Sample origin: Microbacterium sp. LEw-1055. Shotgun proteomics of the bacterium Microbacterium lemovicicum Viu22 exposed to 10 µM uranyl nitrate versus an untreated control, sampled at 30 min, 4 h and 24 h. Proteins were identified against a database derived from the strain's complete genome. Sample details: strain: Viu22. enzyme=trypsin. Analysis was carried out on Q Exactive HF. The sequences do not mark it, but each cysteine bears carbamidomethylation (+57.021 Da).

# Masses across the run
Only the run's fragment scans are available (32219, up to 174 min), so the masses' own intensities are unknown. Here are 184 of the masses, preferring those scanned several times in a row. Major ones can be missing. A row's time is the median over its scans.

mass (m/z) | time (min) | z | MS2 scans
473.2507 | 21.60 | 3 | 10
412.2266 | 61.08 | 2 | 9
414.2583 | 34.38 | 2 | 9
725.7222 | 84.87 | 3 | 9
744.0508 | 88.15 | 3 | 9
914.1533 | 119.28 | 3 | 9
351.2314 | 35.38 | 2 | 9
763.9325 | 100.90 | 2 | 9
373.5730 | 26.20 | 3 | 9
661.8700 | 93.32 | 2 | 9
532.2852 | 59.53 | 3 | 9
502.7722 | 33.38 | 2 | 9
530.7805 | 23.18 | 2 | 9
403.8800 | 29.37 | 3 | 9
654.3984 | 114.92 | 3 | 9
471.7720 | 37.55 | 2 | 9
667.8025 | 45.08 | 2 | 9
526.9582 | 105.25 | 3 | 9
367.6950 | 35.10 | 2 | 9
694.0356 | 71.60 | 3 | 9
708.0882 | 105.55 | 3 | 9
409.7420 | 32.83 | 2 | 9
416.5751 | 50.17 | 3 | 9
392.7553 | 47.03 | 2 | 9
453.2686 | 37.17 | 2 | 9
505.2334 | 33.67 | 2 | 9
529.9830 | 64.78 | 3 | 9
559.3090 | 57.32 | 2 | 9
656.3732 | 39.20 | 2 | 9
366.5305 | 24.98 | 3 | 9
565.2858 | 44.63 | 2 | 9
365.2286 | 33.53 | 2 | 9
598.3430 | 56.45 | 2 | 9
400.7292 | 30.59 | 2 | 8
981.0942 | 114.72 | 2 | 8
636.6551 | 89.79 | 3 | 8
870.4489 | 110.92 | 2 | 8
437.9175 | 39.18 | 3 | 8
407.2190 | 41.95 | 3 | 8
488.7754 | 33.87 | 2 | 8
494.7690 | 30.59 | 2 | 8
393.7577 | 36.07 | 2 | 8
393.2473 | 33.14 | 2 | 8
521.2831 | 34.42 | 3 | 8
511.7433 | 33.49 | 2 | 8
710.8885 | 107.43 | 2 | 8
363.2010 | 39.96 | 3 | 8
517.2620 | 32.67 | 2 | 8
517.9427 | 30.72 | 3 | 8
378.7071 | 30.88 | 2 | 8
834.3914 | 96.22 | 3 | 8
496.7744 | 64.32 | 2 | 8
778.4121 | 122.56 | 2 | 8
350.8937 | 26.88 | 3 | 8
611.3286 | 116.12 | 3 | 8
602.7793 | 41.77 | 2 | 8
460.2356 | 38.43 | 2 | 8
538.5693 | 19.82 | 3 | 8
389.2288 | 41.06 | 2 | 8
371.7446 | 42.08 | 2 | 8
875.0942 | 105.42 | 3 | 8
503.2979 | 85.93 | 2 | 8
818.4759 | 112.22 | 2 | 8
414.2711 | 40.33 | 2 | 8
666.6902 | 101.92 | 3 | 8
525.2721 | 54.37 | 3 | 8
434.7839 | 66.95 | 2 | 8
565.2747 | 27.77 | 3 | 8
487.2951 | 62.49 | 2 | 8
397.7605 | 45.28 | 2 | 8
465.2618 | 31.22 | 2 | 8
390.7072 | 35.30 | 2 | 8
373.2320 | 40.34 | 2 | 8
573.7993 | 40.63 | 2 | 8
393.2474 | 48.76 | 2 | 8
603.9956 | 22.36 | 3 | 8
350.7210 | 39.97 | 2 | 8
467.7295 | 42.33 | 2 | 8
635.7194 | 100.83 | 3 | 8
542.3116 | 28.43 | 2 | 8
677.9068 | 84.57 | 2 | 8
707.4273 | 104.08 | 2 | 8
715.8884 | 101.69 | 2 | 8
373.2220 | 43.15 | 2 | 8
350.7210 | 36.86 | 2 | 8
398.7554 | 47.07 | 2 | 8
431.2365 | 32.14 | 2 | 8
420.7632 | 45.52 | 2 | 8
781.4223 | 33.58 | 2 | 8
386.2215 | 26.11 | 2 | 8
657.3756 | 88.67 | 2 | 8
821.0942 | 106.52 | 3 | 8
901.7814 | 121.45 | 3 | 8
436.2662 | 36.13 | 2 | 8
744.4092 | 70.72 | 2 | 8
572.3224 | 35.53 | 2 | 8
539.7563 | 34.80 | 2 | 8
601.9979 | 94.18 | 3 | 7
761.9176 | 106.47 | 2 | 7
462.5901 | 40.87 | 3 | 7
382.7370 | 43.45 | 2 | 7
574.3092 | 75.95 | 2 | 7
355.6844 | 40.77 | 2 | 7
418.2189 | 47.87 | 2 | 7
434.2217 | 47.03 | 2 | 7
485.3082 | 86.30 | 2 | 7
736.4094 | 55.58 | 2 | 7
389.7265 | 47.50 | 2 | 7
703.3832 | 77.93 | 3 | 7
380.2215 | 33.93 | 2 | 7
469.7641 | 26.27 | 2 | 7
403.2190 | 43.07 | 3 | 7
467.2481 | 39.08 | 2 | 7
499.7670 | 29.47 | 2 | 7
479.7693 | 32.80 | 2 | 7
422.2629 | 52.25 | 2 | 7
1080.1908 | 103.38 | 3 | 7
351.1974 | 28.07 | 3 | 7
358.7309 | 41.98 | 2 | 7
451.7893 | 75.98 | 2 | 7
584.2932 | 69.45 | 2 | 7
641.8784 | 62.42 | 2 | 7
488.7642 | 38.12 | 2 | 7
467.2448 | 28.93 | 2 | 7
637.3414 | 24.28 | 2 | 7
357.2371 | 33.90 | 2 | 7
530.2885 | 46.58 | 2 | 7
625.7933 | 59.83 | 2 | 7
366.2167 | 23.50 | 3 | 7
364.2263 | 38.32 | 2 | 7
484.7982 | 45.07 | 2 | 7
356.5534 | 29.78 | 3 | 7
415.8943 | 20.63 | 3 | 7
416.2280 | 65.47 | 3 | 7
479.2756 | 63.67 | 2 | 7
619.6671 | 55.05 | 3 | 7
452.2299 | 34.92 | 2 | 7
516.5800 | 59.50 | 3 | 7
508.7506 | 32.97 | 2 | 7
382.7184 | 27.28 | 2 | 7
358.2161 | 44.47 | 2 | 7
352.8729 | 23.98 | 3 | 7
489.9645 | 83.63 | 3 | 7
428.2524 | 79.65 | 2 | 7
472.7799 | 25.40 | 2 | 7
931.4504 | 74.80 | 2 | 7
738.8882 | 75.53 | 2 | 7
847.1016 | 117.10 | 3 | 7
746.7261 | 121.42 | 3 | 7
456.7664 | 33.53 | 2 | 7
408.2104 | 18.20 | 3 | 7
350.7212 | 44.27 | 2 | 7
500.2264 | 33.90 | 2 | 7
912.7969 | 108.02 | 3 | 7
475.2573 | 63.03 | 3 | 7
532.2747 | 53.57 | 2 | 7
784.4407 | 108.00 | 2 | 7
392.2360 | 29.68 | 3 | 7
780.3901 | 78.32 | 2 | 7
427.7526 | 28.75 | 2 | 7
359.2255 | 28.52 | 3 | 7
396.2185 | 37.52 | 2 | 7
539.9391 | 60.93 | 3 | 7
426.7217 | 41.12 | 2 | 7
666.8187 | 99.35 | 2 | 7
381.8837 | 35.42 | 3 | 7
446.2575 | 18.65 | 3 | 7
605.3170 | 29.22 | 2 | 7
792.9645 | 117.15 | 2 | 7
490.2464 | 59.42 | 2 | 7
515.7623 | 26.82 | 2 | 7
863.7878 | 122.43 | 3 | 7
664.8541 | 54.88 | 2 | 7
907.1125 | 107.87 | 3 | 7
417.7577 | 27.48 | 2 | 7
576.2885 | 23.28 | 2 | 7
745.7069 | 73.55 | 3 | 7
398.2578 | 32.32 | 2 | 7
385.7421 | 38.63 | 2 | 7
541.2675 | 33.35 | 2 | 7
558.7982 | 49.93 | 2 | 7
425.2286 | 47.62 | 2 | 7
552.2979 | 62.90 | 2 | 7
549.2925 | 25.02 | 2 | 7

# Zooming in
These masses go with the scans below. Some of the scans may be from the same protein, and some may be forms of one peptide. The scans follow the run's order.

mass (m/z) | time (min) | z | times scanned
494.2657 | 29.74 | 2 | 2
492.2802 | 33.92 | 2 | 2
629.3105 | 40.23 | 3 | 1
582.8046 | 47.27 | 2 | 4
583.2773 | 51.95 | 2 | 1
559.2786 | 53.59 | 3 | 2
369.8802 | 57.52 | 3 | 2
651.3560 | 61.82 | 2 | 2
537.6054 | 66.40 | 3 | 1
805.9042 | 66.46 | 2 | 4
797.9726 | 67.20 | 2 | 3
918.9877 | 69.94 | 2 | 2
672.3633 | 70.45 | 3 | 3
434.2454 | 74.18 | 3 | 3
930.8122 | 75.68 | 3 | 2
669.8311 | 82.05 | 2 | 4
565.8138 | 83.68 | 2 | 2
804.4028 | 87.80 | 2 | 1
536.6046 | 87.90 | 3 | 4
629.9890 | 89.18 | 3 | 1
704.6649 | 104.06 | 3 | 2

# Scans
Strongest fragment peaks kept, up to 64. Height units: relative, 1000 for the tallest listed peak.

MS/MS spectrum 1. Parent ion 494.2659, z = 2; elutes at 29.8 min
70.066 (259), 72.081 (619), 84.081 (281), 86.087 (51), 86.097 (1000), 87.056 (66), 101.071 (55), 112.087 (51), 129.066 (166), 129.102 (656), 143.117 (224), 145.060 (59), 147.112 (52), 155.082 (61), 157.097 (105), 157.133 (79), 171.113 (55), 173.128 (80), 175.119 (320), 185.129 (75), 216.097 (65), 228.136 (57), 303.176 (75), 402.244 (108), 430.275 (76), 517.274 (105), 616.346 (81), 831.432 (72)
Leading candidate: GVSGAVDVAGR (confidence 99%)
Labelled peaks: 72.081 = imm(V); 101.071 = internal GA-28; 112.087 = imm(R-17); 129.066 = internal GA; 129.102 = a2; 143.117 = internal AV-28; 145.060 = internal SG; 157.097 = b2; 171.113 = internal AV; 175.119 = y1; 216.097 = internal SGA; 228.136 = internal GAV; 303.176 = y3; 402.244 = y4; 517.274 = y5; 616.346 = y6; 831.432 = y9

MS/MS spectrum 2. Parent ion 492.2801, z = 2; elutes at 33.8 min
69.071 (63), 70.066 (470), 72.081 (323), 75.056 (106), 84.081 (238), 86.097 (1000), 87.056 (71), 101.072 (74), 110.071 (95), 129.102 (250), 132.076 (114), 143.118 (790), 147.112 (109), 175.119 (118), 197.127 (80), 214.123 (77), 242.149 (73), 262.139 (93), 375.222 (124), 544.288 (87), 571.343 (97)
Leading candidate: GINQPVLDK (confidence 99%)
Labelled peaks: 70.066 = imm(P); 72.081 = imm(V); 84.081 = imm(K-17); 86.097 = imm(L/I); 87.056 = imm(N); 101.072 = imm(Q); 129.102 = y1-18; 143.118 = a2; 147.112 = y1; 197.127 = internal PV; 262.139 = y2; 375.222 = y3; 571.343 = y5

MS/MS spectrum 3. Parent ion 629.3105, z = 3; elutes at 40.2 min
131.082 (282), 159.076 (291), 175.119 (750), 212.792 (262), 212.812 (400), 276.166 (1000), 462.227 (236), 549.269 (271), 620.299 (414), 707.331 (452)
Leading candidate: SGPWVRPGENVSASGETR (confidence 90%)
Labelled peaks: 131.082 = internal SA-28; 159.076 = internal SA; 175.119 = y1; 276.166 = y2; 462.227 = y4; 620.299 = y6; 707.331 = y7

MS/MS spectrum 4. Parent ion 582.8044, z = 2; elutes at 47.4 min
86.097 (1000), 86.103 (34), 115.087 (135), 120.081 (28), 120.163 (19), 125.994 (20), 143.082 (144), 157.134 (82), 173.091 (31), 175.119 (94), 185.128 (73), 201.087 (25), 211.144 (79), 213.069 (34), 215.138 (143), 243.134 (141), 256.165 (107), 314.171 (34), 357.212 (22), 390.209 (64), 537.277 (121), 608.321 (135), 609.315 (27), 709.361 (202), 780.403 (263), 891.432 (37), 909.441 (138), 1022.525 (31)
Leading candidate: AALEATAFQSR (confidence 99%)
Labelled peaks: 86.097 = imm(L/I); 115.087 = a2; 120.081 = imm(F); 143.082 = b2; 157.134 = internal AL-28; 173.091 = internal AT; 175.119 = y1; 185.128 = internal AL; 201.087 = internal EA; 215.138 = internal LE-28; 243.134 = internal LE; 256.165 = b3; 314.171 = internal ALE; 390.209 = y3; 537.277 = y4; 709.361 = y6; 780.403 = y7; 891.432 = y8-18; 909.441 = y8; 1022.525 = y9

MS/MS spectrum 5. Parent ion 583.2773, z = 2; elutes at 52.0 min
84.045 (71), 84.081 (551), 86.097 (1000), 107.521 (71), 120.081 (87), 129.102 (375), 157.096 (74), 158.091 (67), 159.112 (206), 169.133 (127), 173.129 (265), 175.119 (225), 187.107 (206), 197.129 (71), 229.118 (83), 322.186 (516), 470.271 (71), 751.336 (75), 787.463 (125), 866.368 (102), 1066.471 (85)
Leading candidate: VSLDENADFR (confidence 99%)
Labelled peaks: 84.045 = imm(E-18); 86.097 = imm(L/I); 120.081 = imm(F); 158.091 = y1-17; 159.112 = a2; 175.119 = y1; 187.107 = b2; 229.118 = internal LD; 322.186 = y2; 751.336 = y6; 866.368 = y7; 1066.471 = y9

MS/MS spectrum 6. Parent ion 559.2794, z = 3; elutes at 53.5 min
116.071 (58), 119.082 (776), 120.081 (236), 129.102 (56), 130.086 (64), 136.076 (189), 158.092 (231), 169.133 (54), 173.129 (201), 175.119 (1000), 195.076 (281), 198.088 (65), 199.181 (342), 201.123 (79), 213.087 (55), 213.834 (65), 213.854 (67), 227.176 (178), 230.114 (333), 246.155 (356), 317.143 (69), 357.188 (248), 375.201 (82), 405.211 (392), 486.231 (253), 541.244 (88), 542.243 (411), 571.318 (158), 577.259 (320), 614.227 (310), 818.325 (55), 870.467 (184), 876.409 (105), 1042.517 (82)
Leading candidate: TQSIVDRLADGDTER (confidence 90%)
Labelled peaks: 158.092 = y1-17; 175.119 = y1; 213.087 = b2-17; 230.114 = b2; 317.143 = b3; 405.211 = y3; 577.259 = y5; 876.409 = y8

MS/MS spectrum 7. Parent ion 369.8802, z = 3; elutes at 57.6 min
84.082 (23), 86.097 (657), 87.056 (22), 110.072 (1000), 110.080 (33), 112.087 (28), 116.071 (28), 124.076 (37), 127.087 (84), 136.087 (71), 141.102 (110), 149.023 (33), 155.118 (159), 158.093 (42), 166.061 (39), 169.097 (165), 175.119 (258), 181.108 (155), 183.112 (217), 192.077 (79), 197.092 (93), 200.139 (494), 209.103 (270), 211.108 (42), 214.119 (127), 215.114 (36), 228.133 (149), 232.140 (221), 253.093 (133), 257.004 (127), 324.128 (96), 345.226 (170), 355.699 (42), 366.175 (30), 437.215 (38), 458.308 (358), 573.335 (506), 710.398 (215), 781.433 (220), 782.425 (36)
Leading candidate: VNIAHDLLGR (confidence 99%)
Labelled peaks: 86.097 = imm(L/I); 87.056 = imm(N); 110.072 = imm(H); 112.087 = imm(R-17); 158.093 = y1-17; 175.119 = y1; 181.108 = internal AH-28; 197.092 = b2-17; 200.139 = internal NI-28; 209.103 = internal AH; 214.119 = b2; 215.114 = y2-17; 228.133 = internal NI; 232.140 = y2; 253.093 = internal HD; 324.128 = internal AHD; 345.226 = y3; 355.699 = y6^2+; 366.175 = internal HDL; 437.215 = internal IAHD; 458.308 = y4; 573.335 = y5; 710.398 = y6; 781.433 = y7

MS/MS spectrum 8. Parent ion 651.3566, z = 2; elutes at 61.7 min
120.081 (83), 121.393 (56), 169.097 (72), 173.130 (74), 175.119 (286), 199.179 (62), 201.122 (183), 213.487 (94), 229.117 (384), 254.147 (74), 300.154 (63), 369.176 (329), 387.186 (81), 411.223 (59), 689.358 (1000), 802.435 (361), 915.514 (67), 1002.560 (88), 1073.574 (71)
Leading candidate: LDASILPATSASR (confidence 99%)
Labelled peaks: 169.097 = internal PA; 175.119 = y1; 201.122 = a2; 229.117 = b2; 300.154 = b3; 369.176 = b4-18; 387.186 = b4; 689.358 = y7; 802.435 = y8; 915.514 = y9; 1002.560 = y10; 1073.574 = y11

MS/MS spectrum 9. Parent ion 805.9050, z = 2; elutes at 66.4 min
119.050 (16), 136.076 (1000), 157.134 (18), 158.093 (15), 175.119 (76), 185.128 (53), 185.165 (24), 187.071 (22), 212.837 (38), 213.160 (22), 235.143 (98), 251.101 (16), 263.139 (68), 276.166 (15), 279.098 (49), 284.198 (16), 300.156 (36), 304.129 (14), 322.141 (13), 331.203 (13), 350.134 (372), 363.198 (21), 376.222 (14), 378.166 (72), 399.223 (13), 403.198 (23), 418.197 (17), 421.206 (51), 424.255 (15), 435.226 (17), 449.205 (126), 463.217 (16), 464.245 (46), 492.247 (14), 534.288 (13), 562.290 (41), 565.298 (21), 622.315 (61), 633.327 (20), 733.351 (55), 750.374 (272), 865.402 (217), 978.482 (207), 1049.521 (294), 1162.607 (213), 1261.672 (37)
Leading candidate: ADYVLAIDQGTTSTR (confidence 99%)
Labelled peaks: 136.076 = imm(Y); 157.134 = internal LA-28; 158.093 = y1-17; 175.119 = y1; 185.128 = internal LA; 185.165 = internal VL-28; 187.071 = b2; 213.160 = internal VL; 235.143 = internal YV-28; 251.101 = internal DY-28; 263.139 = internal YV; 276.166 = y2; 279.098 = internal DY; 284.198 = internal VLA; 300.156 = internal AID; 322.141 = a3; 350.134 = b3; 363.198 = y3; 376.222 = internal YVL; 378.166 = internal DYV; 421.206 = a4; 449.205 = b4; 464.245 = y4; 534.288 = a5; 562.290 = b5; 565.298 = y5; 622.315 = y6; 633.327 = b6; 733.351 = y7-17; 750.374 = y7; 865.402 = y8; 978.482 = y9; 1049.521 = y10; 1162.607 = y11; 1261.672 = y12

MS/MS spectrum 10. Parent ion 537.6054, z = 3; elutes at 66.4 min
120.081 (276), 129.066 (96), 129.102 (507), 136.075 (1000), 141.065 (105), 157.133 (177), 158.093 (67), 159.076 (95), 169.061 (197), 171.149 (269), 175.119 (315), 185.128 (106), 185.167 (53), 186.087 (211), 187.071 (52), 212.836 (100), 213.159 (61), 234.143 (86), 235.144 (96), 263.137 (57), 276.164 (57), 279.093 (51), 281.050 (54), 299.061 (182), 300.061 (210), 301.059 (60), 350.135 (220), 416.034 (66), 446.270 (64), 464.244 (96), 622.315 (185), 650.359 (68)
The same neutral mass as scan 9, at another charge and at about the same time. Recurring here: scan 9's b2, b3, y1, y2, y4 and y6.
Leading candidate: ADYVLAIDQGTTSTR (confidence 90%)
Labelled peaks: 136.075 = imm(Y); 157.133 = internal LA-28; 158.093 = y1-17; 159.076 = a2; 169.061 = b2-18; 175.119 = y1; 185.128 = internal LA; 186.087 = internal QG; 187.071 = b2; 213.159 = internal VL; 235.144 = internal YV-28; 263.137 = internal YV; 276.164 = y2; 350.135 = b3; 464.244 = y4; 622.315 = y6

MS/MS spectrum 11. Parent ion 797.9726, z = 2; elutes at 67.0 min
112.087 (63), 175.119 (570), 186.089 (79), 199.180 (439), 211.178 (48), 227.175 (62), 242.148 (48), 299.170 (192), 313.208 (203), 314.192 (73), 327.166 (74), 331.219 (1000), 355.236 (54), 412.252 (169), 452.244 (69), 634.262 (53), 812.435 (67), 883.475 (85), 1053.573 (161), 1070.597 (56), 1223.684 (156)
Leading candidate: LIQGLGLAGVQVDRR (confidence 90%)
Labelled peaks: 112.087 = imm(R-17); 175.119 = y1; 186.089 = internal QG; 199.180 = a2; 227.175 = b2; 242.148 = internal IQ; 299.170 = internal IQG; 313.208 = y2-18; 314.192 = y2-17; 331.219 = y2; 355.236 = b3; 412.252 = b4; 812.435 = y7-17; 883.475 = y8-17; 1053.573 = y10-17; 1070.597 = y10; 1223.684 = y12-17

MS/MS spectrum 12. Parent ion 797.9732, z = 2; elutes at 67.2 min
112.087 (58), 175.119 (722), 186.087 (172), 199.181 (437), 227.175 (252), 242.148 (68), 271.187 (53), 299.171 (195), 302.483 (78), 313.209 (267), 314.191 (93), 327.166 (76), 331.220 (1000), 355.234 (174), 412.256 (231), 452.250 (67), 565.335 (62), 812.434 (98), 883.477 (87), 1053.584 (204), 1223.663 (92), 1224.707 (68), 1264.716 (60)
The same precursor as scan 11 and at about the same time. The peaks in common include that scan's b2, b3, b4, y1 and y2.
Leading candidate: LIQGLGLAGVQVDRR (confidence 90%)
Labelled peaks: 112.087 = imm(R-17); 175.119 = y1; 186.087 = internal QG; 199.181 = a2; 227.175 = b2; 242.148 = internal IQ; 299.171 = internal IQG; 313.209 = y2-18; 314.191 = y2-17; 331.220 = y2; 355.234 = b3; 412.256 = b4; 565.335 = b6-17; 812.434 = y7-17; 883.477 = y8-17; 1053.584 = y10-17; 1264.716 = b13

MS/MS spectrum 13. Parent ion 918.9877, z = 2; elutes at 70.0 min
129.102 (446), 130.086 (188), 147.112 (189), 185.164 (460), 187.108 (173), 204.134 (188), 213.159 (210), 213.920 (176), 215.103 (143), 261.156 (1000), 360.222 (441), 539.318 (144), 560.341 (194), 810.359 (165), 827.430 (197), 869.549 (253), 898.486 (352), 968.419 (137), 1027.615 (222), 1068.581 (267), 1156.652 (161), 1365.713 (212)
Leading candidate: IVDDTHEGTPVLSLVGGK (confidence 99%)
Labelled peaks: 129.102 = y1-18; 130.086 = y1-17; 147.112 = y1; 185.164 = a2; 187.108 = y2-17; 204.134 = y2; 213.159 = b2; 215.103 = internal VD; 261.156 = y3; 360.222 = y4; 560.341 = y6; 810.359 = b7; 869.549 = y9; 968.419 = b9; 1027.615 = y11; 1156.652 = y12

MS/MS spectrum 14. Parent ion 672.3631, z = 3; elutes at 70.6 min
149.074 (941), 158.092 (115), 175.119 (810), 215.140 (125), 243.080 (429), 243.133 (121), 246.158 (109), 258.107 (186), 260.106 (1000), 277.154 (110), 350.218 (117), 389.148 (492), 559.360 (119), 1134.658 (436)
Leading candidate: MQELYAQPIRPELVTAR (confidence 90%)
Labelled peaks: 158.092 = y1-17; 175.119 = y1; 215.140 = internal EL-28; 243.080 = b2-17; 243.133 = internal EL; 246.158 = y2; 258.107 = internal QE; 260.106 = b2; 277.154 = internal LY; 389.148 = b3; 559.360 = y5; 1134.658 = y10-17

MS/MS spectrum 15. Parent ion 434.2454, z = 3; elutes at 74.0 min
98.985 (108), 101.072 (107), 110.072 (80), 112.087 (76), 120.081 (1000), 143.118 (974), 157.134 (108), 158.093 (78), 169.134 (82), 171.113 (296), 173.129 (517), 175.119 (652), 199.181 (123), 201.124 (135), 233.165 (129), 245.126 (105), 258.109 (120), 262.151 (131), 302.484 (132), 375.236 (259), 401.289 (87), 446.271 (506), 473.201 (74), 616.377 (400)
Leading candidate: NTQEVIGLALSR (confidence 99%)
Labelled peaks: 101.072 = imm(Q); 112.087 = imm(R-17); 158.093 = y1-17; 175.119 = y1; 245.126 = y2-17; 262.151 = y2; 375.236 = y3; 446.271 = y4; 473.201 = b4; 616.377 = y6

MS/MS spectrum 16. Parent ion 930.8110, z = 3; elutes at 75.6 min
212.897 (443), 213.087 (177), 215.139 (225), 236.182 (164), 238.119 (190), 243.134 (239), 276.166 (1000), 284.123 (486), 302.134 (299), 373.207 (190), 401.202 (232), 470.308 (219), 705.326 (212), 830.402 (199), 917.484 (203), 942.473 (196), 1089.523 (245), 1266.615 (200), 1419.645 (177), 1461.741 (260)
Leading candidate: ETAVVWDKNTGKPVYNAIVWQDTR (confidence 90%)
Labelled peaks: 213.087 = b2-18; 276.166 = y2; 284.123 = b3-18; 302.134 = b3; 373.207 = a4; 401.202 = b4; 705.326 = y5; 917.484 = y7; 1461.741 = y12

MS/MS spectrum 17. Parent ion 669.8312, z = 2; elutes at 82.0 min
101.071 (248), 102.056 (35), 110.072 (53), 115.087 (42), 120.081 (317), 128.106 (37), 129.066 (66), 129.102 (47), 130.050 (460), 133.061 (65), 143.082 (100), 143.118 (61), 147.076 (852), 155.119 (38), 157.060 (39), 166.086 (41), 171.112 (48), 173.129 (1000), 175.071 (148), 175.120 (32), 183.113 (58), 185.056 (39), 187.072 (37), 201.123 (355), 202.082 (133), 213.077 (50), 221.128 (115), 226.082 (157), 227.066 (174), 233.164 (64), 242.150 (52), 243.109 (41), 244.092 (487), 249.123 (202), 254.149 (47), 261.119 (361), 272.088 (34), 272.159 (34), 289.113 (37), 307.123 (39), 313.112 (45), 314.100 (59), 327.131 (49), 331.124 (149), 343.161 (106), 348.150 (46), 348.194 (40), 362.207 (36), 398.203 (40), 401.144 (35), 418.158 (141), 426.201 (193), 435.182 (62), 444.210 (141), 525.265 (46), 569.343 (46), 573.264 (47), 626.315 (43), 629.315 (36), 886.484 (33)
Leading candidate: TVGDAVTFISSNQ (confidence 99%)
Labelled peaks: 101.071 = imm(Q); 120.081 = imm(F); 129.066 = y1-18; 130.050 = y1-17; 143.118 = internal AV-28; 147.076 = y1; 157.060 = internal SS-18; 171.112 = internal AV; 173.129 = a2; 175.071 = internal SS; 183.113 = b2-18; 187.072 = internal DA; 201.123 = b2; 202.082 = internal SN; 221.128 = internal TF-28; 243.109 = y2-18; 244.092 = y2-17; 249.123 = internal TF; 254.149 = internal AVT-18; 261.119 = y2; 272.159 = internal AVT; 289.113 = internal SSN; 331.124 = y3-17; 343.161 = internal VGDA; 348.150 = y3; 348.194 = internal VTF; 362.207 = internal TFI; 418.158 = y4-17; 426.201 = b5-18; 435.182 = y4; 444.210 = b5; 525.265 = b6-18; 626.315 = b7-18

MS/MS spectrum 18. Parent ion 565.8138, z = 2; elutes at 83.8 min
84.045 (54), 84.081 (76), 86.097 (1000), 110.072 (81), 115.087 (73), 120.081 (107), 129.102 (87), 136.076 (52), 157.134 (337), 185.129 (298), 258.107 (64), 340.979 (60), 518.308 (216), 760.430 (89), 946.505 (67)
Leading candidate: LAADLEPFRV (confidence 90%)
Labelled peaks: 84.045 = imm(E-18); 86.097 = imm(L/I); 120.081 = imm(F); 157.134 = a2; 185.129 = b2; 258.107 = internal AAD; 518.308 = y4; 760.430 = y6; 946.505 = y8

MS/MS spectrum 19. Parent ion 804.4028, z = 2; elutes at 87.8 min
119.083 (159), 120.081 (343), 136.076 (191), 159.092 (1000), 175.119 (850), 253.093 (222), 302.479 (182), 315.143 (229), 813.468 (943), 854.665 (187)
Leading candidate: AGWVEHDPLEIWR (confidence 90%)
Labelled peaks: 159.092 = imm(W); 175.119 = y1; 253.093 = internal HD; 315.143 = b3; 813.468 = y6

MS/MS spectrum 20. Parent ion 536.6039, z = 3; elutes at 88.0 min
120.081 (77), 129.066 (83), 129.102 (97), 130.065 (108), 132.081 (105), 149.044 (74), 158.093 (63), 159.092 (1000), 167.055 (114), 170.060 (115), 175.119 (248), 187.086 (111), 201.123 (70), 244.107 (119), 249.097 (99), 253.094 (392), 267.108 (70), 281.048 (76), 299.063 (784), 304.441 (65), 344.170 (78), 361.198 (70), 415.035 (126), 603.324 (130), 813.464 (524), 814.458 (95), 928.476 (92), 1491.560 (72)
Leading candidate: AGWVEHDPLEIWR (confidence 99%)
Labelled peaks: 129.066 = b2; 158.093 = y1-17; 159.092 = imm(W); 175.119 = y1; 244.107 = internal GW; 249.097 = internal EH-18; 253.094 = internal HD; 267.108 = internal EH; 344.170 = y2-17; 361.198 = y2; 603.324 = y4; 813.464 = y6

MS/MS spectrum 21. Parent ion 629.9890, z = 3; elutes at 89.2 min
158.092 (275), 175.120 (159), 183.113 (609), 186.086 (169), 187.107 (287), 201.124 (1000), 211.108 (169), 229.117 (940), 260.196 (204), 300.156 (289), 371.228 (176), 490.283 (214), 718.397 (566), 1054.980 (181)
Leading candidate: EVLDAVNADSGVDLTELK (confidence 60%)
Labelled peaks: 158.092 = internal NA-28; 186.086 = internal NA; 201.124 = a2; 211.108 = b2-18; 229.117 = b2; 260.196 = y2; 300.156 = internal LDA; 371.228 = y3-18; 490.283 = y4; 718.397 = y6

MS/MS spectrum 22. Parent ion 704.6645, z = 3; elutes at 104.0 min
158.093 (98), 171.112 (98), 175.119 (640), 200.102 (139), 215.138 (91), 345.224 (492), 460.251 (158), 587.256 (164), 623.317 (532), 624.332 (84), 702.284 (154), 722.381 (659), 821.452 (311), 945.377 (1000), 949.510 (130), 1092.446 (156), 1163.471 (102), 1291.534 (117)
Leading candidate: RDWEDQDFAQVVYDAVR (confidence 99%)
Labelled peaks: 158.093 = y1-17; 171.112 = internal AV; 175.119 = y1; 200.102 = internal AQ; 345.224 = y3; 460.251 = y4; 587.256 = b4; 623.317 = y5; 702.284 = b5; 722.381 = y6; 821.452 = y7; 945.377 = b7; 949.510 = y8; 1092.446 = b8; 1163.471 = b9; 1291.534 = b10

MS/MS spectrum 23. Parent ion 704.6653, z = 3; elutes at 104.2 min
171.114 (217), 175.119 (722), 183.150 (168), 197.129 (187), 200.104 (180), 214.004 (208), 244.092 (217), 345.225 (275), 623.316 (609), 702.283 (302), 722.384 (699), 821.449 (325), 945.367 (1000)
The same precursor as scan 22 and at about the same time. The peaks in common include scan 22's b5, b7, y1, y3, y5, y6 and y7.
Leading candidate: RDWEDQDFAQVVYDAVR (confidence 90%)
Labelled peaks: 171.114 = internal AV; 175.119 = y1; 200.104 = internal AQ; 244.092 = internal DQ; 345.225 = y3; 623.316 = y5; 702.283 = b5; 722.384 = y6; 821.449 = y7; 945.367 = b7

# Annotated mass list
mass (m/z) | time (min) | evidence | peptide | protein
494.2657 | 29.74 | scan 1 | GVSGAVDVAGR | -
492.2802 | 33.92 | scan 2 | GINQPVLDK | carA
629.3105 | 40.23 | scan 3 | SGPWVRPGENVSASGETR | -
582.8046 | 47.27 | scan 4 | AALEATAFQSR | a variant or close relative of glpK
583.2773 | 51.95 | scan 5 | VSLDENADFR | -
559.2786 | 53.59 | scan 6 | TQSIVDRLADGDTER | glpK
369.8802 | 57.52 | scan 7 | VNIAHDLLGR | -
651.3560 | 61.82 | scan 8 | LDASILPATSASR | -
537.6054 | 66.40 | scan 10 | ADYVLAIDQGTTSTR | glpK
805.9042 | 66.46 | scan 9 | ADYVLAIDQGTTSTR | glpK
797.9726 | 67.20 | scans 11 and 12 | LIQGLGLAGVQVDRR | -
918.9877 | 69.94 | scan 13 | IVDDTHEGTPVLSLVGGK | -
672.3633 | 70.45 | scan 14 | MQELYAQPIRPELVTAR | -
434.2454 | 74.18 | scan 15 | NTQEVIGLALSR | glpK
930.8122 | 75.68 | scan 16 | ETAVVWDKNTGKPVYNAIVWQDTR | glpK
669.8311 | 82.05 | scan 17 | TVGDAVTFISSNQ | -
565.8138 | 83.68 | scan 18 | LAADLEPFRV | -
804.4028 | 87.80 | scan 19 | AGWVEHDPLEIWR | glpK
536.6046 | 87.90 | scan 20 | AGWVEHDPLEIWR | glpK
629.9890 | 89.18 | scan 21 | EVLDAVNADSGVDLTELK (uncertain) | glpK, if the peptide is right
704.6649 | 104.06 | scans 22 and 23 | RDWEDQDFAQVVYDAVR | -

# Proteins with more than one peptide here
- Scans 4, 6, 9, 10, 15, 16, 19 and 20: 6 peptides of Glycerol kinase (glpK, A0A147EXN0, Microbacterium testaceum) or of its close relatives. Scan 21 may belong here too.